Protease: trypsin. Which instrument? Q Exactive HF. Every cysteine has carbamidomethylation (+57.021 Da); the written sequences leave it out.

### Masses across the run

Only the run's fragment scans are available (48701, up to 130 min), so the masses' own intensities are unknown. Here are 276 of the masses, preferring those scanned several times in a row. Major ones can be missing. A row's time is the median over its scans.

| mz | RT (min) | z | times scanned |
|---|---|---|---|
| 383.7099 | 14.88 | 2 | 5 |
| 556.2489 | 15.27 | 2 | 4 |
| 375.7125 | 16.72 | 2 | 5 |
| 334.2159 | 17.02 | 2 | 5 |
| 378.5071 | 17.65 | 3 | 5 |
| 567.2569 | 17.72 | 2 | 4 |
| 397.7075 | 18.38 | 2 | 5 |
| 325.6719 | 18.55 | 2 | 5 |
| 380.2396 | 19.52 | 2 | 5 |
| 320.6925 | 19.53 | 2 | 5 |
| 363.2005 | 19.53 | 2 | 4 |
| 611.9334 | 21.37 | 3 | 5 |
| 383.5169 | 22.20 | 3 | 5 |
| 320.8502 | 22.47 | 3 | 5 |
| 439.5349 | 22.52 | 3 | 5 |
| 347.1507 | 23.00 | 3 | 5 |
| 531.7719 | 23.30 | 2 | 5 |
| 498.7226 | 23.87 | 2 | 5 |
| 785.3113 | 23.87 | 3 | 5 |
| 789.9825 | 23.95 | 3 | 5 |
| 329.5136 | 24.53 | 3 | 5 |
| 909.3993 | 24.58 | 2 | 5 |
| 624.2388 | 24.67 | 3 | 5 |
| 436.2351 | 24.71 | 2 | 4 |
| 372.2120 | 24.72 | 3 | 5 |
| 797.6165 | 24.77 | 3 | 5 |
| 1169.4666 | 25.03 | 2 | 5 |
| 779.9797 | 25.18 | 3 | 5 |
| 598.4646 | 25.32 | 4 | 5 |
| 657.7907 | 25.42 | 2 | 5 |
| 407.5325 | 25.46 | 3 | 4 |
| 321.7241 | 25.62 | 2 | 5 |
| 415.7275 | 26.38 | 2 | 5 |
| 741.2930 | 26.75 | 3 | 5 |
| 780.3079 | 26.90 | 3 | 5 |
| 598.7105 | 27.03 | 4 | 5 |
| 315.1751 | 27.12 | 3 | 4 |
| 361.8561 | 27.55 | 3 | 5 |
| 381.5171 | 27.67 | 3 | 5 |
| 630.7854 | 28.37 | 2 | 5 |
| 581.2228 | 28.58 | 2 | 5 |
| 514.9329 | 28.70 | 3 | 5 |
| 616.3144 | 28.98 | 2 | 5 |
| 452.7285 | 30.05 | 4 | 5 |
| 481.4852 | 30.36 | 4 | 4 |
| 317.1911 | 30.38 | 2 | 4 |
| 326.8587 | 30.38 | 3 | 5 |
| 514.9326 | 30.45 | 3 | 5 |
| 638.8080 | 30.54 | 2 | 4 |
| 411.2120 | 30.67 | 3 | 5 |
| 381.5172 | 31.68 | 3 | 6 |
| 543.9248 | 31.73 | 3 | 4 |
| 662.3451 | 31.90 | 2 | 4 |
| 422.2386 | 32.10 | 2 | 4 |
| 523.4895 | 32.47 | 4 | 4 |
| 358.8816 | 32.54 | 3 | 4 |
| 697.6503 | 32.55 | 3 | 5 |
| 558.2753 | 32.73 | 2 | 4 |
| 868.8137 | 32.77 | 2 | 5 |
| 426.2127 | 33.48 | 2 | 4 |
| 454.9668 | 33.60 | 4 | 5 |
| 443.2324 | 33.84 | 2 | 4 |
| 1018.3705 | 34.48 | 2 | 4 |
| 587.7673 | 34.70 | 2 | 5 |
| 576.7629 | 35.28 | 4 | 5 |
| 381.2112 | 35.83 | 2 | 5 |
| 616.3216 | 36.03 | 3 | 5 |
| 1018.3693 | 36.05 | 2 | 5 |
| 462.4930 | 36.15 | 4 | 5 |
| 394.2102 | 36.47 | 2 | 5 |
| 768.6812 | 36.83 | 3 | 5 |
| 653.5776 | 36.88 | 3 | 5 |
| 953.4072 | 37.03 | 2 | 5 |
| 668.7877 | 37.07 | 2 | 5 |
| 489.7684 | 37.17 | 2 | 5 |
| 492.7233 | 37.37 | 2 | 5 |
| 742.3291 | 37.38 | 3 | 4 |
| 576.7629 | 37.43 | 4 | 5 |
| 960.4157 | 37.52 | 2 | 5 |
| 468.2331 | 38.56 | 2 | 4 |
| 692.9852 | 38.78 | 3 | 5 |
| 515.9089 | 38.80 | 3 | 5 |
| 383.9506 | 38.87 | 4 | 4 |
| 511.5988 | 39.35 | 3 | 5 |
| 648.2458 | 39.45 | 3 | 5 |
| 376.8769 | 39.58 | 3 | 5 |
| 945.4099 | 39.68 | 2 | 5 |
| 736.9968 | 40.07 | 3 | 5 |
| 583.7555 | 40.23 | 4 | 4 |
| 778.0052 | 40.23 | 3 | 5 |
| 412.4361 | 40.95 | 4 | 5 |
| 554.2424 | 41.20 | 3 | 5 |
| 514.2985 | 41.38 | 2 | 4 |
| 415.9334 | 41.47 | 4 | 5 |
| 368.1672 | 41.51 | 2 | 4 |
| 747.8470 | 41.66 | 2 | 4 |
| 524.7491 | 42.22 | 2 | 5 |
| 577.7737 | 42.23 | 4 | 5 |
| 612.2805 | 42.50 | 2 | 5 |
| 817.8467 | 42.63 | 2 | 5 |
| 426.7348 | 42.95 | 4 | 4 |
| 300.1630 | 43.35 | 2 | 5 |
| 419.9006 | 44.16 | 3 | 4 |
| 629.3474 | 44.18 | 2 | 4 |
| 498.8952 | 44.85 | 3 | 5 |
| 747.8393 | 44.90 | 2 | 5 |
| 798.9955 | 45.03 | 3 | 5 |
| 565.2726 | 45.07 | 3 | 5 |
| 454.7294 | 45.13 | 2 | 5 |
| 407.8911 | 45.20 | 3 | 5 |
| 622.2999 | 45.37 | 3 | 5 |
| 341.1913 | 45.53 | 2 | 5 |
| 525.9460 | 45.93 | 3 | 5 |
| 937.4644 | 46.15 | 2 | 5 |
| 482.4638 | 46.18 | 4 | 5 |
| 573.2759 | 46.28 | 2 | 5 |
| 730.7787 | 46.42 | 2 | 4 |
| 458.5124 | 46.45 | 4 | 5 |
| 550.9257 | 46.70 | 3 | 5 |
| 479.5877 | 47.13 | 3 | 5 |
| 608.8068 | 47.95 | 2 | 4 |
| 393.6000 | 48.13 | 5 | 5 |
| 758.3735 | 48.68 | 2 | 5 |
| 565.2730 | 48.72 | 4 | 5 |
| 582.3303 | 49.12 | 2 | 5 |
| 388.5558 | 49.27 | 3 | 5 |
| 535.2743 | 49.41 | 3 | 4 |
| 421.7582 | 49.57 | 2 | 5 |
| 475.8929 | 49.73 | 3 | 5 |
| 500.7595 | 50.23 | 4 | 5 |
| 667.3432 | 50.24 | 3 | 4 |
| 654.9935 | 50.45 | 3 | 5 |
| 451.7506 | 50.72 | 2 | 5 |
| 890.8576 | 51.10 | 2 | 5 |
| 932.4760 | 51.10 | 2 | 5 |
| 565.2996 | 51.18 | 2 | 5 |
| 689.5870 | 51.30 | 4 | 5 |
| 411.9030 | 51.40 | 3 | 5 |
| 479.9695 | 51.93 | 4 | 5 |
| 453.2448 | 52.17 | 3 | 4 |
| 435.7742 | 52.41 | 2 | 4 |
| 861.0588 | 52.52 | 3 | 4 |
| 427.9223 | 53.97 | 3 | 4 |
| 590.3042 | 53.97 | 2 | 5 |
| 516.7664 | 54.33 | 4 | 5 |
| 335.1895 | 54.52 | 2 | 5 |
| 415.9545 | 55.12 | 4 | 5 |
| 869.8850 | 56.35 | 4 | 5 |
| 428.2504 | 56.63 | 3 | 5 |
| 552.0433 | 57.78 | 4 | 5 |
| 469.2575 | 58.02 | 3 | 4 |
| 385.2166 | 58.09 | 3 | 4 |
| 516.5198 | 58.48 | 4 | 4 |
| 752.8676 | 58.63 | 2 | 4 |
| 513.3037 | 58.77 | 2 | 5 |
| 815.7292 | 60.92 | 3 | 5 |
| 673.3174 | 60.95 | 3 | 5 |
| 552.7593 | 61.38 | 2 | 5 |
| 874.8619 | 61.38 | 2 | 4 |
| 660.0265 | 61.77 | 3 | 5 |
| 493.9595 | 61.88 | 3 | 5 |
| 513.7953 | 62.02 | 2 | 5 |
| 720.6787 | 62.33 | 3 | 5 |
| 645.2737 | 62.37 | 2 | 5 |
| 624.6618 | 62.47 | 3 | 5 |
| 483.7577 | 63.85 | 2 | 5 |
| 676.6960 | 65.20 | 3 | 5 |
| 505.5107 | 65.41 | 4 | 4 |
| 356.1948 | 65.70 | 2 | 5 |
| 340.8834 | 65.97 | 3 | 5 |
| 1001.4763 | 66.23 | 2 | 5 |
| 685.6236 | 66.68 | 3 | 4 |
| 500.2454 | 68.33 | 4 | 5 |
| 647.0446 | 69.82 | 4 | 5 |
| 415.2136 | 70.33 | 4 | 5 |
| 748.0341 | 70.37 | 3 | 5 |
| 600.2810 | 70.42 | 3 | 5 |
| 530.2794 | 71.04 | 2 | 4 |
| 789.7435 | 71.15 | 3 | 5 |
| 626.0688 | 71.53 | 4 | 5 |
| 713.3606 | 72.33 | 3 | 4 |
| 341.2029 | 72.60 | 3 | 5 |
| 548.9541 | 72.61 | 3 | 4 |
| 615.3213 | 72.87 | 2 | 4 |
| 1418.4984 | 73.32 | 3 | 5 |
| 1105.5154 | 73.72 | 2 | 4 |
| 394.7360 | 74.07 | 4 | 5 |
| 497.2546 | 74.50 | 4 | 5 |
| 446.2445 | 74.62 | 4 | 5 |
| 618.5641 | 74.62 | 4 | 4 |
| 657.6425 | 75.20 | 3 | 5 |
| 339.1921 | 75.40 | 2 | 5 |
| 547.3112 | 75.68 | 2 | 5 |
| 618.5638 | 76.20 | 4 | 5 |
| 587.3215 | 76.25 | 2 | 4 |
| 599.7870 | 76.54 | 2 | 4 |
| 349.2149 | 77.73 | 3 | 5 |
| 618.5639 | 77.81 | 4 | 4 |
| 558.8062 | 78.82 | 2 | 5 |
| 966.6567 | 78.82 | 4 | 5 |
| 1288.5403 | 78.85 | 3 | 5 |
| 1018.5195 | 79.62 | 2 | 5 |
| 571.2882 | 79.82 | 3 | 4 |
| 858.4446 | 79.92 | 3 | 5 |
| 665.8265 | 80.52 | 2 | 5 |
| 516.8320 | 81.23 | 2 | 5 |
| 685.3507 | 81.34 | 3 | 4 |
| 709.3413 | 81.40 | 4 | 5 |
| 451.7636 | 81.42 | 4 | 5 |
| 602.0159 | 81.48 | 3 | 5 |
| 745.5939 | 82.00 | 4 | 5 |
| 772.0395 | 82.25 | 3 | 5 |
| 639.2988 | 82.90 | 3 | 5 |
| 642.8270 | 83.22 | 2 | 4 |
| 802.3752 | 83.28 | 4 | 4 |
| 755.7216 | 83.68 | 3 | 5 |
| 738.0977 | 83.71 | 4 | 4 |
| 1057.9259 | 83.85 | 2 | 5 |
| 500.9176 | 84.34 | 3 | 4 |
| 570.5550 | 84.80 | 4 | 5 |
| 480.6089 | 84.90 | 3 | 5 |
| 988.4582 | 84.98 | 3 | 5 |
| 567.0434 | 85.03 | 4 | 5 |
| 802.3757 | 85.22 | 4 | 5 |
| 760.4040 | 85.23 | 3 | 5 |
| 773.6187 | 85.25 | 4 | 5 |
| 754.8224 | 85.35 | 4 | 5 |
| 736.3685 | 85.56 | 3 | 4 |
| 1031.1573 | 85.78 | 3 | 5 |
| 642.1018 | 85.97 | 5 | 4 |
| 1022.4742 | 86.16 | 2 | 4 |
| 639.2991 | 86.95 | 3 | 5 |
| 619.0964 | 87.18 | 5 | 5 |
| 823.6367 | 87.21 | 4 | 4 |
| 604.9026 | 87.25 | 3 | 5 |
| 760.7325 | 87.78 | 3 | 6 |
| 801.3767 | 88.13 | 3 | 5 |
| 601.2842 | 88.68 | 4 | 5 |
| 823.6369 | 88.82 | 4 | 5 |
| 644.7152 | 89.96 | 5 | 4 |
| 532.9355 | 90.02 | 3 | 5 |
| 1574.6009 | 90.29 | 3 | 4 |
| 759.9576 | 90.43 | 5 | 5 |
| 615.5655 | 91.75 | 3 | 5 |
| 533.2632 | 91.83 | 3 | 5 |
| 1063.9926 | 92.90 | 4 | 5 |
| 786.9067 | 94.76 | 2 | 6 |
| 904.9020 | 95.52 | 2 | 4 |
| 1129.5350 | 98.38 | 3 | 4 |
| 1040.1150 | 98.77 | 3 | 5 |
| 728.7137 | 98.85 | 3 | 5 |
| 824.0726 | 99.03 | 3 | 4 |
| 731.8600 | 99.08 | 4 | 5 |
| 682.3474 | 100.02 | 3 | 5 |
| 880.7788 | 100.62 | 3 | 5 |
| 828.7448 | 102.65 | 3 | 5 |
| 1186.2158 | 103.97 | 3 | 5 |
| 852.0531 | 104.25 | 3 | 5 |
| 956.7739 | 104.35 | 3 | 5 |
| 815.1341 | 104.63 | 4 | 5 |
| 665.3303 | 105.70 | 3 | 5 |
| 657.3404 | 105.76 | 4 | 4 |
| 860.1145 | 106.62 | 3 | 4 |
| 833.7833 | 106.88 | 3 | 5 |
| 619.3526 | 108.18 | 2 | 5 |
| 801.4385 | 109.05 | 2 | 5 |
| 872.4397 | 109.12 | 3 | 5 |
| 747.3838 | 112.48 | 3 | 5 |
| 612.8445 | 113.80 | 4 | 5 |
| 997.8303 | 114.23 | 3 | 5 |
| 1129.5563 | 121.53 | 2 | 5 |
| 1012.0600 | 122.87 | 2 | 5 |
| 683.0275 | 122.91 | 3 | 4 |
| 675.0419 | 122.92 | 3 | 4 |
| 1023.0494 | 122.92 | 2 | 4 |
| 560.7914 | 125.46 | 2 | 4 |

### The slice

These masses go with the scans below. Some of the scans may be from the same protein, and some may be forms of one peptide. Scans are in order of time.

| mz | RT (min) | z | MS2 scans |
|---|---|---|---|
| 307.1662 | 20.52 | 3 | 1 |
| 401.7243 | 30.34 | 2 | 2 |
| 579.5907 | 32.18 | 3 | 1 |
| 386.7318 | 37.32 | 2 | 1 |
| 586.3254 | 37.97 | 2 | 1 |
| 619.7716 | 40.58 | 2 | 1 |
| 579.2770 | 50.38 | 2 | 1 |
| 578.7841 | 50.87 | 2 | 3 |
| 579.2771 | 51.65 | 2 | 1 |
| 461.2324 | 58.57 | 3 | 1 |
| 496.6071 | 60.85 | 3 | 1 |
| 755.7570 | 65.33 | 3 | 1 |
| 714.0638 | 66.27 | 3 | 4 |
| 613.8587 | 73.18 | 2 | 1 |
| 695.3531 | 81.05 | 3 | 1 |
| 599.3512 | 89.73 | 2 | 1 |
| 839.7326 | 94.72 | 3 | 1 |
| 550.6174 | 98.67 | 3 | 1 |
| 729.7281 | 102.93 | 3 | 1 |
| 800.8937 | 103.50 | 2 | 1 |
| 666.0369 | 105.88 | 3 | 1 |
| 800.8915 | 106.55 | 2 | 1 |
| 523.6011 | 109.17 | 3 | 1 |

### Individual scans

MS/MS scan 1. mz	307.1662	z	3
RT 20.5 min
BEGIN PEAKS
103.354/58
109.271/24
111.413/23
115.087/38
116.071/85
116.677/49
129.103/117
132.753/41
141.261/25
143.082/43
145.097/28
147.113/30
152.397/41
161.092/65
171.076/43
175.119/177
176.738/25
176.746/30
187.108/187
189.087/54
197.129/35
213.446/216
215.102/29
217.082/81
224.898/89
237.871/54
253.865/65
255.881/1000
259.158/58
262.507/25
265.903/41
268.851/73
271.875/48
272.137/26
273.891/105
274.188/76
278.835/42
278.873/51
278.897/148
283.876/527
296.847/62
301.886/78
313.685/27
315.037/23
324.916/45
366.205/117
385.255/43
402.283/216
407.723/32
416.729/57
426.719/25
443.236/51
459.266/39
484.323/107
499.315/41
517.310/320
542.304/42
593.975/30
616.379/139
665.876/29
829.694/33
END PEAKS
Leading candidate: STDVDKVR (confidence 99%)
What each peak is: a2 (161.092), b2-H2O (171.076), y1 (175.119), b2 (189.087), y4^2 (259.158), y2 (274.188), y6^2 (366.205), y3-NH3 (385.255), y3 (402.283), y7-H2O^2 (407.723), y7^2 (416.729), y4 (517.310), y5 (616.379)

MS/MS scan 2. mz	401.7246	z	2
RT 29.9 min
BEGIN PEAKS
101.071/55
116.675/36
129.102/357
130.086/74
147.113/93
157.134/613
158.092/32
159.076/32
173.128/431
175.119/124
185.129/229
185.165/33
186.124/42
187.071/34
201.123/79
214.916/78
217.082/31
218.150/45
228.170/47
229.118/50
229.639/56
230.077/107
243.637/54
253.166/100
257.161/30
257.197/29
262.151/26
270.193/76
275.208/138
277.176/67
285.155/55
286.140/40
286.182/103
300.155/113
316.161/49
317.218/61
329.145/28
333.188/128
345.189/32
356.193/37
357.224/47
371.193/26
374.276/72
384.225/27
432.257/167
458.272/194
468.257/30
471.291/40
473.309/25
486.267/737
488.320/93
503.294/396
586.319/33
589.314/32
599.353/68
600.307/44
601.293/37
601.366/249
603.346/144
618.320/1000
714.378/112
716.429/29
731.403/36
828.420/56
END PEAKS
Leading candidate: ALN(deam)AVASR (confidence 99%)
What each peak is: a2 (157.134), y1-NH3 (158.092), int(AS) (159.076), y1 (175.119), b2 (185.129), int(N(deam)A) (187.071), int(LN(deam)-CO) (201.123), int(LN(deam)) (229.118), y5-NH3^2 (243.637), y2 (262.151), int(N(deam)AV) (286.140), b3 (300.155), y3-NH3 (316.161), y3 (333.188), b4 (371.193), y4 (432.257), y5-NH3 (486.267), y5 (503.294), y6-H2O (600.307), y6-NH3 (601.293), y6 (618.320), y7-NH3 (714.378), y7 (731.403)

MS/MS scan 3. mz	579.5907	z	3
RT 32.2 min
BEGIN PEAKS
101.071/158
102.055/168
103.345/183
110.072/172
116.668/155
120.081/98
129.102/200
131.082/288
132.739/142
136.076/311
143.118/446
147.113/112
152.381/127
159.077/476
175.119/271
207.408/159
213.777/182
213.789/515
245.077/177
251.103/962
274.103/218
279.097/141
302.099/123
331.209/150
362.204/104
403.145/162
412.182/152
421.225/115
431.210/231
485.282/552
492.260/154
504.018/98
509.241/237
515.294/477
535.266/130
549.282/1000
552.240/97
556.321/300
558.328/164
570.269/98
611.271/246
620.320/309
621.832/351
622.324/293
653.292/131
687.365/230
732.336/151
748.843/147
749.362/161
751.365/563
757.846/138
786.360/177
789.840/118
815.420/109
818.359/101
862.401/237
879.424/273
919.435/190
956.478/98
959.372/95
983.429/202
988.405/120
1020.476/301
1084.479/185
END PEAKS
Leading candidate: TGDEIHTSM(ox)EAGAM(ox)VR (confidence 99%)
What each peak is: imm(E) (102.055), imm(H) (110.072), a2 (131.082), b2 (159.077), y1 (175.119), b3 (274.103), int(GDE) (302.099), b4 (403.145), b8-H2O^2 (412.182), y3 (421.225), y5-CH4SO (485.282), y4 (492.260), y5 (549.282), y6-CH4SO (556.321), y11^2 (611.271), y6 (620.320), b6 (653.292), y13^2 (732.336), y7 (749.362), y15-CH4SO^2 (786.360), y15^2 (818.359), y9-CH4SO (919.435), y9 (983.429), b9 (988.405), y10-CH4SO (1020.476), y10 (1084.479)

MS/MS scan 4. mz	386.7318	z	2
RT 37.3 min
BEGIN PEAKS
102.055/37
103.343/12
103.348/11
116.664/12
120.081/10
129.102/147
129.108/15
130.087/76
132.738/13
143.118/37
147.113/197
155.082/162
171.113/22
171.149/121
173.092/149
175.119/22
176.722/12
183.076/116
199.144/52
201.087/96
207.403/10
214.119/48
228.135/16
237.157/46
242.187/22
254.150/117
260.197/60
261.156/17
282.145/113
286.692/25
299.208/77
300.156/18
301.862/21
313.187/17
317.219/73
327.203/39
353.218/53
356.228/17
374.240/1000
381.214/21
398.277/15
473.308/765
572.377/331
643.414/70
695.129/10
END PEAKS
Leading candidate: EAVVNLK (confidence 99%)
What each peak is: a1 (102.055), y1-H2O (129.102), y1-NH3 (130.087), int(AV-CO) (143.118), y1 (147.113), int(AV) (171.113), int(VV-CO) (171.149), a2 (173.092), b2-H2O (183.076), int(VV) (199.144), b2 (201.087), int(VN) (214.119), int(NL) (228.135), y4^2 (237.157), y2-H2O (242.187), y2 (260.197), b3-H2O (282.145), y5^2 (286.692), b3 (300.156), int(VVN) (313.187), int(VNL) (327.203), y3-H2O (356.228), y3 (374.240), b4-H2O (381.214), y4 (473.308), y5 (572.377), y6 (643.414)

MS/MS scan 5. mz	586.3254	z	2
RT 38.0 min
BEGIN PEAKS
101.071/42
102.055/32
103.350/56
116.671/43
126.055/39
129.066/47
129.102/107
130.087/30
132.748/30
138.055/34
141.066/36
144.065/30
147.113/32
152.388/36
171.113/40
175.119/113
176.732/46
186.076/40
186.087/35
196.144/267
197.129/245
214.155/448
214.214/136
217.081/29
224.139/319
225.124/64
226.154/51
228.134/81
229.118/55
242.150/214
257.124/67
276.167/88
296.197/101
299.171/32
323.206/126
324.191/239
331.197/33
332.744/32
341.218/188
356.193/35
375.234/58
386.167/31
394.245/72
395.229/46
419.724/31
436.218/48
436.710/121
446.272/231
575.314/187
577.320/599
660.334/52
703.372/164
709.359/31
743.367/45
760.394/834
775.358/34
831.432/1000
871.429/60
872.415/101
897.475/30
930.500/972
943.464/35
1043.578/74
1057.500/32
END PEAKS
Leading candidate: QLVAGQEAVTR (confidence 99%)
What each peak is: a1 (101.071), imm(E) (102.055), int(AG) (129.066), int(VA) (171.113), y1 (175.119), int(GQ) (186.087), a2 (214.155), b2-H2O (224.139), b2-NH3 (225.124), int(VAG) (228.134), b2 (242.150), int(AGQ) (257.124), y2 (276.167), b3-H2O (323.206), b3-NH3 (324.191), b3 (341.218), int(VAGQ) (356.193), y3 (375.234), int(AGQE) (386.167), b4-H2O (394.245), b4-NH3 (395.229), y4 (446.272), y5 (575.314), precursor-H2O^2 (577.320), y6 (703.372), y7-NH3 (743.367), y7 (760.394), y8 (831.432), y9 (930.500), y10 (1043.578)

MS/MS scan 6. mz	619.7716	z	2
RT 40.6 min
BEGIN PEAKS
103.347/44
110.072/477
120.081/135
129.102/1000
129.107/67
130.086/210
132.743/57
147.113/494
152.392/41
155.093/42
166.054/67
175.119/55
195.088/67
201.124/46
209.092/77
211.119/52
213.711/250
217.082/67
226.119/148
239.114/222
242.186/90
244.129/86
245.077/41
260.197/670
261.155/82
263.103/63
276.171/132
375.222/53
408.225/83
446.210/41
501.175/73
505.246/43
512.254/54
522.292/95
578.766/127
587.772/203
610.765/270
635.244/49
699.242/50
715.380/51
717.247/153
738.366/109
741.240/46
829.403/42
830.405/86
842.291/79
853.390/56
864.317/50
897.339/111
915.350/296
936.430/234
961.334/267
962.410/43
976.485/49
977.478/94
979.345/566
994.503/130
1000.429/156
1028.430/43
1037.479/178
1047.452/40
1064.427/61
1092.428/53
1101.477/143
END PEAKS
Leading candidate: HTM(ox)DSEFDIK (confidence 99%)
What each peak is: imm(H) (110.072), imm(F) (120.081), y1-H2O (129.102), y1-NH3 (130.086), y1 (147.113), a2 (211.119), int(SE) (217.082), b2 (239.114), y2-H2O (242.186), y2 (260.197), int(FD) (263.103), y3 (375.222), b4 (501.175), y4 (522.292), precursor-CH4SO^2 (587.772), precursor-H2O^2 (610.765), b6-H2O (699.242), b6 (717.247), y6 (738.366), y7 (853.390), b7 (864.317), b8-CH4SO (915.350), y8-CH4SO (936.430), b8-H2O (961.334), b8 (979.345), y8 (1000.429), b9-CH4SO (1028.430), y9-CH4SO (1037.479), a9 (1064.427), b9 (1092.428), y9 (1101.477)

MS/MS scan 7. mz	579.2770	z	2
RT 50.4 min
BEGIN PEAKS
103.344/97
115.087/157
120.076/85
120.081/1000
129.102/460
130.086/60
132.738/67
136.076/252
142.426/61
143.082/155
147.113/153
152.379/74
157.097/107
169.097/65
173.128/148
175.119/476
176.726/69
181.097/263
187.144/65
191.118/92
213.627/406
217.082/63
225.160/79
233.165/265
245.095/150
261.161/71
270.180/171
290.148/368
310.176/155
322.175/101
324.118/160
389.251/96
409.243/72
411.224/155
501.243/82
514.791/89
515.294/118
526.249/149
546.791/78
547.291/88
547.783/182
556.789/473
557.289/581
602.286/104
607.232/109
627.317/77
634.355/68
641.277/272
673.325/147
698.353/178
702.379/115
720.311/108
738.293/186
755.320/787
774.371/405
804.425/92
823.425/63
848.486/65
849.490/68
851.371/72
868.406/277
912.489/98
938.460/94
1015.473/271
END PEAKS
Leading candidate: AAFLNN(deam)DYTK (confidence 98%)
What each peak is: a2 (115.087), imm(F) (120.081), y1-H2O (129.102), y1-NH3 (130.086), imm(Y) (136.076), b2 (143.082), y1 (147.113), b3 (290.148), y3 (411.224), y4 (526.249), y5 (641.277), y6-NH3 (738.293), y6 (755.320), y7-NH3 (851.371), y7 (868.406), y8 (1015.473)

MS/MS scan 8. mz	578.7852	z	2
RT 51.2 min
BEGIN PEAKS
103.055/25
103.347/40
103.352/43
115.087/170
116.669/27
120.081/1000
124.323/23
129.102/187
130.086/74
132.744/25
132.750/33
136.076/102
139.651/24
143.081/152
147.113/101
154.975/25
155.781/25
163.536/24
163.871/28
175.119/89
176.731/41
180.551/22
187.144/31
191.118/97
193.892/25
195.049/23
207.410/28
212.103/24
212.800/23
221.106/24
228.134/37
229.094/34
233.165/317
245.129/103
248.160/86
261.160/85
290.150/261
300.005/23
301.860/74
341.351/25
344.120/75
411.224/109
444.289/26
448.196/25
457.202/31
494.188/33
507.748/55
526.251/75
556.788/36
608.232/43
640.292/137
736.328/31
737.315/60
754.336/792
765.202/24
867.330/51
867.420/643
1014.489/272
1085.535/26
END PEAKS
Against scan 7, this peptide measures about 0.98 Da lighter. The peaks in common include scan 7's b2, b3, y1, y3 and y4. Moved by the same mass: that scan's y5 to 640.292, y6 to 754.336, y7 to 867.420, y8 to 1014.489.
Leading candidate: AAFLNNDYTK (confidence 99%)
What each peak is: a2 (115.087), imm(F) (120.081), y1-H2O (129.102), y1-NH3 (130.086), imm(Y) (136.076), b2 (143.081), y1 (147.113), int(LN) (228.134), int(NN) (229.094), int(FL-CO) (233.165), y2 (248.160), int(FL) (261.160), b3 (290.150), int(NND) (344.120), y3 (411.224), int(LNND) (457.202), int(NDYT) (494.188), y8^2 (507.748), y4 (526.251), y5 (640.292), y6-H2O (736.328), y6-NH3 (737.315), y6 (754.336), y7 (867.420), y8 (1014.489), y9 (1085.535)

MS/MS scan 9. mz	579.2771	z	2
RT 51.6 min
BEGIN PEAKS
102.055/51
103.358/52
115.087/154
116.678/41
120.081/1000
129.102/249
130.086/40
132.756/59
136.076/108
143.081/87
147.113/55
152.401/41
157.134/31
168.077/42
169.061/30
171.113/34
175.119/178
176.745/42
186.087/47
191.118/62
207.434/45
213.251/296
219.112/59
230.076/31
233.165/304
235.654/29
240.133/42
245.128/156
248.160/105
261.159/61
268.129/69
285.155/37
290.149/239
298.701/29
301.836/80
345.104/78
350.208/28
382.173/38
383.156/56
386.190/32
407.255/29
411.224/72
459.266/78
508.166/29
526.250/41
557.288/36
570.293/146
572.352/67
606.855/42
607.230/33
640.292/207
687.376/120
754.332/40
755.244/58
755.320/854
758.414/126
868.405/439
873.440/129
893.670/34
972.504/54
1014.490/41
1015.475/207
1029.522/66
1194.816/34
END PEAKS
The same precursor as scan 7. A modification may sit on another residue here, which would move the fragments between the two sites. Shared peaks include scan 7's b2, b3, y1, y3, y4, y6, y7 and y8.
Leading candidate: AAFLN(deam)NDYTK (confidence 98%)
What each peak is: a2 (115.087), imm(F) (120.081), y1-H2O (129.102), y1-NH3 (130.086), imm(Y) (136.076), b2 (143.081), y1 (147.113), int(AF-CO) (191.118), int(AF) (219.112), int(N(deam)N) (230.076), int(FL-CO) (233.165), y2 (248.160), int(FL) (261.159), b3 (290.149), int(N(deam)ND) (345.104), y3 (411.224), int(N(deam)NDY) (508.166), y4 (526.250), y5 (640.292), y6 (755.320), y7 (868.405), y8 (1015.475)

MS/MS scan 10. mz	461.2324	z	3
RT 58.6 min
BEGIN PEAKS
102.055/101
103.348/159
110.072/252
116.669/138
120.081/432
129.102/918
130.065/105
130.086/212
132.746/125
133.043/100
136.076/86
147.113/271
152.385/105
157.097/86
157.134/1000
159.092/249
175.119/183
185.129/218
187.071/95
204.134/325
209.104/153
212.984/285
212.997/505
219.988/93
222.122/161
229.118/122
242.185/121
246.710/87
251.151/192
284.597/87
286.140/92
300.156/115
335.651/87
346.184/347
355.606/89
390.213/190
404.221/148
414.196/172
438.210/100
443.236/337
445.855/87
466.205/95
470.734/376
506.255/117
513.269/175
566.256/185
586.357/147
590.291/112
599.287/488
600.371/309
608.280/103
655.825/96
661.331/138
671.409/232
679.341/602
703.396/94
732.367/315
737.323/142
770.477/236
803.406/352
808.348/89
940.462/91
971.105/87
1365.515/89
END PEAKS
Leading candidate: no confident match

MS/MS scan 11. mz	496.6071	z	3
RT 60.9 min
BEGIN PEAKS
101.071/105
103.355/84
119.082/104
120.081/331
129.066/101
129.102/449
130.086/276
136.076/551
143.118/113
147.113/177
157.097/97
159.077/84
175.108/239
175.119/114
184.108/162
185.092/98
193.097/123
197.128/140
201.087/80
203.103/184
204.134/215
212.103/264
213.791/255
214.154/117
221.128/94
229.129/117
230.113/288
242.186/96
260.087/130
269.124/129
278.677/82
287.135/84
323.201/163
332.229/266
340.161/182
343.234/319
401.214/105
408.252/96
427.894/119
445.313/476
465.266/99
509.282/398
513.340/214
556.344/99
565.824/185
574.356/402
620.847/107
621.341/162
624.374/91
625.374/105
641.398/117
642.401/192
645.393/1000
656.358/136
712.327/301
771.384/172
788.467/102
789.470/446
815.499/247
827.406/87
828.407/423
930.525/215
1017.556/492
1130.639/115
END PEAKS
Leading candidate: QLADENGINLASIK selected as M+2 (confidence 40%); or QLADEN(deam)GINLASIK selected as M+1 (confidence 5%)
What each peak is for the first candidate: a1 (101.071), y1-H2O (129.102), y1-NH3 (130.086), y1 (147.113), a2 (214.154), y2-H2O (242.186), y6^2 (323.201), y8^2 (408.252), y5-H2O (513.340), y6 (645.393), y8 (815.499)

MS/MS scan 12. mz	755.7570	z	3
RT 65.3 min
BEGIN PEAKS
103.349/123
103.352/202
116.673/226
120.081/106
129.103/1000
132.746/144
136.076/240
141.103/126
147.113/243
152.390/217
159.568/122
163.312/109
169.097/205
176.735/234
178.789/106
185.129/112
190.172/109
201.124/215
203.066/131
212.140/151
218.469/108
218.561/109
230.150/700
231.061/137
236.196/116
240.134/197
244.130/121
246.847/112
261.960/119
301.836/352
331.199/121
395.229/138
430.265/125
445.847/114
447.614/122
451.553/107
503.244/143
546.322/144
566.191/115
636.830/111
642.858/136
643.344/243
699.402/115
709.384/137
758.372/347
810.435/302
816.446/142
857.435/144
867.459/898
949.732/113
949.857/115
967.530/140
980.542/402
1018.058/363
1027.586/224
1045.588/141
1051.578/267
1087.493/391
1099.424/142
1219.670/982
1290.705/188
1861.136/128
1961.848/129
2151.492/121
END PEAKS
Leading candidate: TKTVITSDKAPAAIGTYSQAIK selected as M+1 (confidence 99%)
What each peak is: y1-H2O (129.103), imm(Y) (136.076), int(AP-CO) (141.103), y1 (147.113), int(AP) (169.097), int(AI) (185.129), int(TV) (201.124), int(SD) (203.066), b2-H2O (212.140), b2 (230.150), int(APA) (240.134), int(DK) (244.130), b3 (331.199), b4 (430.265), y5 (546.322), b13^2 (642.858), b14^2 (699.402), y6 (709.384), y7 (810.435), y8 (867.459), y9 (980.542), y20^2 (1018.058), b10-H2O (1027.586), b10 (1045.588), y10 (1051.578), y12 (1219.670), y13 (1290.705)

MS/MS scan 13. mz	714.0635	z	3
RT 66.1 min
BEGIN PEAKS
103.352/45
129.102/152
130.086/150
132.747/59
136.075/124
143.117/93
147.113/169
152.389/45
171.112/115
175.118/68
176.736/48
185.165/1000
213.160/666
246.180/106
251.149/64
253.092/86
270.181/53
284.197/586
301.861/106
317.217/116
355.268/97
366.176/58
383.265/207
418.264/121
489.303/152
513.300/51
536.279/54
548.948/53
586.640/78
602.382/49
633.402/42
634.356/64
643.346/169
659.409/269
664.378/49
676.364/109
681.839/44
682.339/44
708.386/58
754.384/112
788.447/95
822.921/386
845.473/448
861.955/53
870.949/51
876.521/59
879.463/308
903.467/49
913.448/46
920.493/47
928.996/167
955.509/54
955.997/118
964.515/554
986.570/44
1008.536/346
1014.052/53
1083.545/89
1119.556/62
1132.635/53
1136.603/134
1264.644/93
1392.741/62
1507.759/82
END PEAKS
Leading candidate: IVAVLHDKQQYGEGIATAVK (confidence 99%)
What each peak is: y1-H2O (129.102), y1-NH3 (130.086), imm(Y) (136.075), int(VA-CO) (143.117), y1 (147.113), int(VA) (171.112), a2 (185.165), b2 (213.160), y2 (246.180), int(LH) (251.149), int(HD) (253.092), int(VAV) (270.181), b3 (284.197), y3 (317.217), a4 (355.268), int(LHD) (366.176), b4 (383.265), y4 (418.264), y5 (489.303), y6 (602.382), b6 (633.402), y18^3 (643.346), y7 (659.409), y19^3 (676.364), precursor-NH3^3 (708.386), y14^2 (754.384), y8 (788.447), y15^2 (822.921), y9 (845.473), b16^2 (861.955), y16-NH3^2 (870.949), b8 (876.521), y16^2 (879.463), b17-H2O^2 (903.467), y17-NH3^2 (920.493), y17^2 (928.996), y18-H2O^2 (955.509), y18-NH3^2 (955.997), y18^2 (964.515), b9-H2O (986.570), y10 (1008.536), y19^2 (1014.052), y11-NH3 (1119.556), b10 (1132.635), y11 (1136.603), y12 (1264.644), y13 (1392.741), y14 (1507.759)

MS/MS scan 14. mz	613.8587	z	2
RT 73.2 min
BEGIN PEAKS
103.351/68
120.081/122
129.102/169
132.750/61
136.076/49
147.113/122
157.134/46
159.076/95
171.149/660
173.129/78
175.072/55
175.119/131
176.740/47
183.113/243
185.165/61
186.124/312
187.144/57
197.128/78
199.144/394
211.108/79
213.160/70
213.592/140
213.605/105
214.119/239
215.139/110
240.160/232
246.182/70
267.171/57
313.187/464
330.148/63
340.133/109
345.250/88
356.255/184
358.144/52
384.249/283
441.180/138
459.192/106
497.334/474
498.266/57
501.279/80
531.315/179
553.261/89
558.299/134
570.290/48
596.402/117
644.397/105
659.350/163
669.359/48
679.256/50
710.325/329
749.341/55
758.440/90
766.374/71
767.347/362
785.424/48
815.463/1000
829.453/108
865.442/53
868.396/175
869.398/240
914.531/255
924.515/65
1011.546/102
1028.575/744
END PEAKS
Leading candidate: VVNVGNLGDIVK (confidence 75%)
What each peak is: y1-H2O (129.102), y1 (147.113), a2 (171.149), b2 (199.144), y2 (246.182), b3 (313.187), y5 (531.315), y6 (644.397), y7 (758.440), y8 (815.463), y9 (914.531), y10-NH3 (1011.546), y10 (1028.575)

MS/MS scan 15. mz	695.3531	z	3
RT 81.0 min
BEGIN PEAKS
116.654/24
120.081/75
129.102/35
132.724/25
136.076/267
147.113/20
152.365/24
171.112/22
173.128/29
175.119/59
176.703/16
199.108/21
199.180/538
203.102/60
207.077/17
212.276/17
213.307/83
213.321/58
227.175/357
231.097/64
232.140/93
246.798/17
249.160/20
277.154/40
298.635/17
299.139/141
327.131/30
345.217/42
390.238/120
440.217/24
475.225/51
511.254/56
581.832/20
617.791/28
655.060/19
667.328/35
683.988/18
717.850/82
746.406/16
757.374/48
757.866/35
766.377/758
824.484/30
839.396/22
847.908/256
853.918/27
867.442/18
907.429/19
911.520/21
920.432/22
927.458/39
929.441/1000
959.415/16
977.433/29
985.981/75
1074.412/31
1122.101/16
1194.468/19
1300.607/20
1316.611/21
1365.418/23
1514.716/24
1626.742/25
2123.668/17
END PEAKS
Leading candidate: LIYYPTVTREPFENEGR (confidence 99%)
What each peak is: imm(F) (120.081), imm(Y) (136.076), int(PT-CO) (171.112), y1 (175.119), int(PT) (199.108), a2 (199.180), b2 (227.175), y2 (232.140), int(IY-CO) (249.160), int(IY) (277.154), int(YY-CO) (299.139), int(YY) (327.131), b3 (390.238), int(IYY) (440.217), y4 (475.225), y10^2 (617.791), y11^2 (667.328), y12^2 (717.850), y13-H2O^2 (757.374), y13-NH3^2 (757.866), y13^2 (766.377), y14-NH3^2 (839.396), y14^2 (847.908), b14-NH3^2 (853.918), y15-H2O^2 (920.432), y15^2 (929.441), y8-H2O (959.415), y8 (977.433), y16^2 (985.981), y11-NH3 (1316.611), y13-NH3 (1514.716)

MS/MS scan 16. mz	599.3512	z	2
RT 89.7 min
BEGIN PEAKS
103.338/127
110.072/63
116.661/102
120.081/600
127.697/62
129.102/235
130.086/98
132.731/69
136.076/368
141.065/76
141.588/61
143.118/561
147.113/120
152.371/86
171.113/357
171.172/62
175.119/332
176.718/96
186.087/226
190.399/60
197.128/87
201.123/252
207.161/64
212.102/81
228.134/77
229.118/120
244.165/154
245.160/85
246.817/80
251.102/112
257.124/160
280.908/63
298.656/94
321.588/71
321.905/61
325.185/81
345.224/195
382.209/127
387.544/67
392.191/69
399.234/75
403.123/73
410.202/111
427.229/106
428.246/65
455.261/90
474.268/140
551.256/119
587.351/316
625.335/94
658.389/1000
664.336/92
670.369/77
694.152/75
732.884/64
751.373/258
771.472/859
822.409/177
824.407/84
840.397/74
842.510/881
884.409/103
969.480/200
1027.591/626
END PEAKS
Leading candidate: GIGQAIALELGR (confidence 99%)
What each peak is: a2 (143.118), b2 (171.113), y1 (175.119), int(GQ) (186.087), b3 (228.134), int(GQA) (257.124), y3 (345.224), a5 (399.234), b5-NH3 (410.202), b5 (427.229), y4 (474.268), y5 (587.351), y6 (658.389), y7 (771.472), y8 (842.510), y10 (1027.591)

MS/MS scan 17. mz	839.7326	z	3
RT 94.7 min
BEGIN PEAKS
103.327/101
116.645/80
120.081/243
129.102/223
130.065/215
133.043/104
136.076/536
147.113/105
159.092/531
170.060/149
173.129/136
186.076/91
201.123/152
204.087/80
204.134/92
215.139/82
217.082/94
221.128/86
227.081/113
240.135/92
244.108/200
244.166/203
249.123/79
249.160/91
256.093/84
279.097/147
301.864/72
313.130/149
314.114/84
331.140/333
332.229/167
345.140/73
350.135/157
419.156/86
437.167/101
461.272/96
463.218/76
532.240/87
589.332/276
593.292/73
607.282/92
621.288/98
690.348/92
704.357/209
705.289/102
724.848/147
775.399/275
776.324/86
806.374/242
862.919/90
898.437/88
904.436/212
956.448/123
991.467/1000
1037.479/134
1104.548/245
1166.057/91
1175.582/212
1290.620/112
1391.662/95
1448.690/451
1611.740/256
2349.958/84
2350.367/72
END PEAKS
Leading candidate: WGSLYDALYGTDAISEEGGAEKGK (confidence 99%)
What each peak is: y1-H2O (129.102), imm(Y) (136.076), y1 (147.113), imm(W) (159.092), int(SL-CO) (173.129), int(SL) (201.123), y2 (204.134), int(TD) (217.082), b2 (244.108), int(YD) (279.097), b3-H2O (313.130), b3 (331.140), y3 (332.229), int(GTDA) (345.140), int(YDA) (350.135), int(YGTD) (437.167), y4 (461.272), int(LYDA) (463.218), y6 (589.332), b5 (607.282), y15^2 (724.848), y8 (775.399), y16^2 (806.374), y17^2 (862.919), y18^2 (898.437), y9 (904.436), y10 (991.467), y20^2 (1037.479), y11 (1104.548), y23^2 (1166.057), y12 (1175.582), y13 (1290.620), y14 (1391.662), y15 (1448.690), y16 (1611.740)

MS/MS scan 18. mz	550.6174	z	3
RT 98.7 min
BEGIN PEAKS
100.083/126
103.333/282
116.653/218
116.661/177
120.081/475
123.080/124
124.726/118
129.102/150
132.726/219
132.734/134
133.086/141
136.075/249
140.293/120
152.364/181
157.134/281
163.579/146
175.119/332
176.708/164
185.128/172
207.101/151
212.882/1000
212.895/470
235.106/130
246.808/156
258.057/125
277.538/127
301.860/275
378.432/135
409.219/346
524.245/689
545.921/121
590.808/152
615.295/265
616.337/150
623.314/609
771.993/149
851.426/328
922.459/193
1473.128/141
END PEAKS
Leading candidate: ALETAEIADIVDAYR (confidence 99%)
What each peak is: imm(Y) (136.075), a2 (157.134), y1 (175.119), b2 (185.128), y3 (409.219), y4 (524.245), b6 (615.295), y5 (623.314), y7 (851.426), y8 (922.459)

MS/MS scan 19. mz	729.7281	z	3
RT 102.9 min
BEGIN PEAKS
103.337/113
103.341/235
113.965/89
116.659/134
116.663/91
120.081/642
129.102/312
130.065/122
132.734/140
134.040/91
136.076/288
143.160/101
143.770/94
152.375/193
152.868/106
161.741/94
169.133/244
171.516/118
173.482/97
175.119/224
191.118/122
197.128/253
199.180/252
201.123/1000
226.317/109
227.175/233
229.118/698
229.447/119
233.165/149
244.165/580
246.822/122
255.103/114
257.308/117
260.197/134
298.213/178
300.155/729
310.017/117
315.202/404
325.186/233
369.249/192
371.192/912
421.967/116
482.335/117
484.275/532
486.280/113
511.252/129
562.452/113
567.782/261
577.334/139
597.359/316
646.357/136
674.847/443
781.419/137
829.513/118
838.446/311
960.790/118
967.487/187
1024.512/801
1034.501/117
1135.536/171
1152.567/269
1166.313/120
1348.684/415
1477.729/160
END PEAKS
Leading candidate: DIAAIIIEPVQGEGGFYVAPK (confidence 99%)
What each peak is: imm(F) (120.081), y1-H2O (129.102), imm(Y) (136.076), int(PV-CO) (169.133), int(PV) (197.128), int(II-CO) (199.180), a2 (201.123), int(II) (227.175), b2 (229.118), y2 (244.165), int(AII) (298.213), b3 (300.155), y3 (315.202), int(PVQ) (325.186), int(IAAI) (369.249), b4 (371.192), b5 (484.275), int(PVQGE) (511.252), y11-H2O^2 (567.782), y5 (577.334), b6 (597.359), y13^2 (674.847), y7 (781.419), y8 (838.446), y9 (967.487), y10 (1024.512), y11-NH3 (1135.536), y11 (1152.567), y13 (1348.684), y14 (1477.729)

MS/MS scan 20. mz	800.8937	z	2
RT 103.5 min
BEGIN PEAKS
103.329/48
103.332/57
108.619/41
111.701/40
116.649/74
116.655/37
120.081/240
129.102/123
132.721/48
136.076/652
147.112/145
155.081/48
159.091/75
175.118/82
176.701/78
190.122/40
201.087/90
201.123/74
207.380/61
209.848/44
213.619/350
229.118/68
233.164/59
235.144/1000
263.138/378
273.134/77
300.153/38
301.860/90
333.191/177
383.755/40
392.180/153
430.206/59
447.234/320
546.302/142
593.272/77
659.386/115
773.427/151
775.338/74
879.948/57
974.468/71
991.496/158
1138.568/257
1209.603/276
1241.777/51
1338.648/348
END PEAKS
Leading candidate: YVEAFW(diox)NLVNWK (confidence 90%)
What each peak is: imm(F) (120.081), y1-H2O (129.102), imm(Y) (136.076), y1 (147.112), imm(W) (159.091), int(EA) (201.087), int(VE-CO) (201.123), int(VE) (229.118), a2 (235.144), b2 (263.138), int(VEA) (300.153), y2 (333.191), b3 (392.180), y3-NH3 (430.206), y3 (447.234), y4 (546.302), int(FW(diox)NL) (593.272), y5 (659.386), y6 (773.427), y7-NH3 (974.468), y7 (991.496), y8 (1138.568), y9 (1209.603), y10 (1338.648)

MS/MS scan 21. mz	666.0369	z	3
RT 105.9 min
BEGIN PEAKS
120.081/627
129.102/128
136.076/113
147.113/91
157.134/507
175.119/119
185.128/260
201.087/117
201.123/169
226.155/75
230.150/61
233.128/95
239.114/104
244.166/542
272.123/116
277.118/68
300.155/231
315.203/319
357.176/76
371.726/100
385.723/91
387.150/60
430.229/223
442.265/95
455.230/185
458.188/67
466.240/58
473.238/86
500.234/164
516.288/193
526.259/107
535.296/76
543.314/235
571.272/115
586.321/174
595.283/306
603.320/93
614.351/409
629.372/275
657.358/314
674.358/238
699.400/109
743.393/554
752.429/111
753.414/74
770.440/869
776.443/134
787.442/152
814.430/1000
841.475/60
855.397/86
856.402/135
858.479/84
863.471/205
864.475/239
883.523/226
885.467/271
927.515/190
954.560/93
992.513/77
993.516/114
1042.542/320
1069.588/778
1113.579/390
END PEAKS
Leading candidate: unidentified

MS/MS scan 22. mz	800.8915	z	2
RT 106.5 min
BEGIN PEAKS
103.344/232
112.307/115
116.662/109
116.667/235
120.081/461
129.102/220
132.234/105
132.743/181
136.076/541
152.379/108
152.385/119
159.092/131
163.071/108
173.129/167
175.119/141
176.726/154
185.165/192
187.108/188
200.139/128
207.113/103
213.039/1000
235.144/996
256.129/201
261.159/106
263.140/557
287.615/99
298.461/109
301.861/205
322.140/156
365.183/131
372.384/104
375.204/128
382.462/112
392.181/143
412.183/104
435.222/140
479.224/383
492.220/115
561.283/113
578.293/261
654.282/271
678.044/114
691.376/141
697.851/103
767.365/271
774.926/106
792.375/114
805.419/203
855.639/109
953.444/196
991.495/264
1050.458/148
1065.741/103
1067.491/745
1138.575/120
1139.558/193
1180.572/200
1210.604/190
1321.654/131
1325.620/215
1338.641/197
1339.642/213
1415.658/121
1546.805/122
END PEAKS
The same precursor as scan 20, but 3 min later. A modification may sit on another residue here, which would move the fragments between the two sites. Shared peaks include that scan's b2, b3, y7, y8 and y10.
Leading candidate: YVEAFWNLVNW(diox)K (confidence 90%)
What each peak is: imm(F) (120.081), y1-H2O (129.102), imm(Y) (136.076), imm(W) (159.092), a2 (235.144), b2 (263.140), y2 (365.183), b3 (392.181), y3 (479.224), int(FWNL) (561.283), y4 (578.293), y5 (691.376), precursor-NH3^2 (792.375), y6 (805.419), y7 (991.495), y8 (1138.575), y10 (1338.641), y10 isotope (1339.642)

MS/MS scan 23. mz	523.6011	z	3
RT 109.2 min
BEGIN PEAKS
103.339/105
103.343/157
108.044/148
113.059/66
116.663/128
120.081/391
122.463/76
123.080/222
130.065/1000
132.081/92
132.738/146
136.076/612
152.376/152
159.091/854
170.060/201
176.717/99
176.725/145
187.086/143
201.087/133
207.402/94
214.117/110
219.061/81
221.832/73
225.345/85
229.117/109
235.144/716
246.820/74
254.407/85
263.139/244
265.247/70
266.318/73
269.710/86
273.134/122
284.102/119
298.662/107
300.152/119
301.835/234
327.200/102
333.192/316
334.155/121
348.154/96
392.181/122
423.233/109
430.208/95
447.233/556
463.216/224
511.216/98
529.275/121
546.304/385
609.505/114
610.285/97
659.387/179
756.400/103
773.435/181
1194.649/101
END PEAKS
Against scan 22, this peptide measures about 31.99 Da lighter. Shared peaks include that scan's b2 and b3. Shifted by that mass: scan 22's y2 to 333.192, y3 to 447.233, y4 to 546.304, y5 to 659.387, y6 to 773.435.
Leading candidate: YVEAFWNLVNWK (confidence 99%)
What each peak is: imm(F) (120.081), imm(Y) (136.076), imm(W) (159.091), int(EA) (201.087), int(VN) (214.117), int(VE) (229.117), a2 (235.144), b2 (263.139), int(VEA) (300.152), int(NLV) (327.200), y2 (333.192), int(FW) (334.155), int(EAF) (348.154), b3 (392.181), y3-NH3 (430.208), y3 (447.233), b4 (463.216), y4-NH3 (529.275), y4 (546.304), b5 (610.285), y5 (659.387), y6-NH3 (756.400), y6 (773.435)

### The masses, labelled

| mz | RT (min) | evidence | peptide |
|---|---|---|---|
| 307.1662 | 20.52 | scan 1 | STDVDKVR |
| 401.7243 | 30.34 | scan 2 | ALN(deam)AVASR |
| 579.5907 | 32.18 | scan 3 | TGDEIHTSM(ox)EAGAM(ox)VR |
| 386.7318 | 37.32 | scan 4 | EAVVNLK |
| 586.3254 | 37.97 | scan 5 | QLVAGQEAVTR |
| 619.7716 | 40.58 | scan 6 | HTM(ox)DSEFDIK |
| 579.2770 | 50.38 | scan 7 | AAFLNN(deam)DYTK |
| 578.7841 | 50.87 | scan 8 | AAFLNNDYTK |
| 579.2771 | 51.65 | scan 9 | AAFLN(deam)NDYTK |
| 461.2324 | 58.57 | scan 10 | unknown |
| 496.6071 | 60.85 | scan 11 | QLADENGINLASIK selected as M+2 (only a guess) |
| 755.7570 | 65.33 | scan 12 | TKTVITSDKAPAAIGTYSQAIK selected as M+1 |
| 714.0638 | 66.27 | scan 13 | IVAVLHDKQQYGEGIATAVK |
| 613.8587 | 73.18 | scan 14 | VVNVGNLGDIVK (uncertain) |
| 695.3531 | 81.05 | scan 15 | LIYYPTVTREPFENEGR |
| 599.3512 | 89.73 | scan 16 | GIGQAIALELGR |
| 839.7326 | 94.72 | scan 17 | WGSLYDALYGTDAISEEGGAEKGK |
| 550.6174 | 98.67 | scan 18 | ALETAEIADIVDAYR |
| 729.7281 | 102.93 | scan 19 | DIAAIIIEPVQGEGGFYVAPK |
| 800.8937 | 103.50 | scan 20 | YVEAFW(diox)NLVNWK |
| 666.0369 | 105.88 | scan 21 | unknown |
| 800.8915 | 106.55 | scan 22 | YVEAFWNLVNW(diox)K |
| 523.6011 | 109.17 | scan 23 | YVEAFWNLVNWK |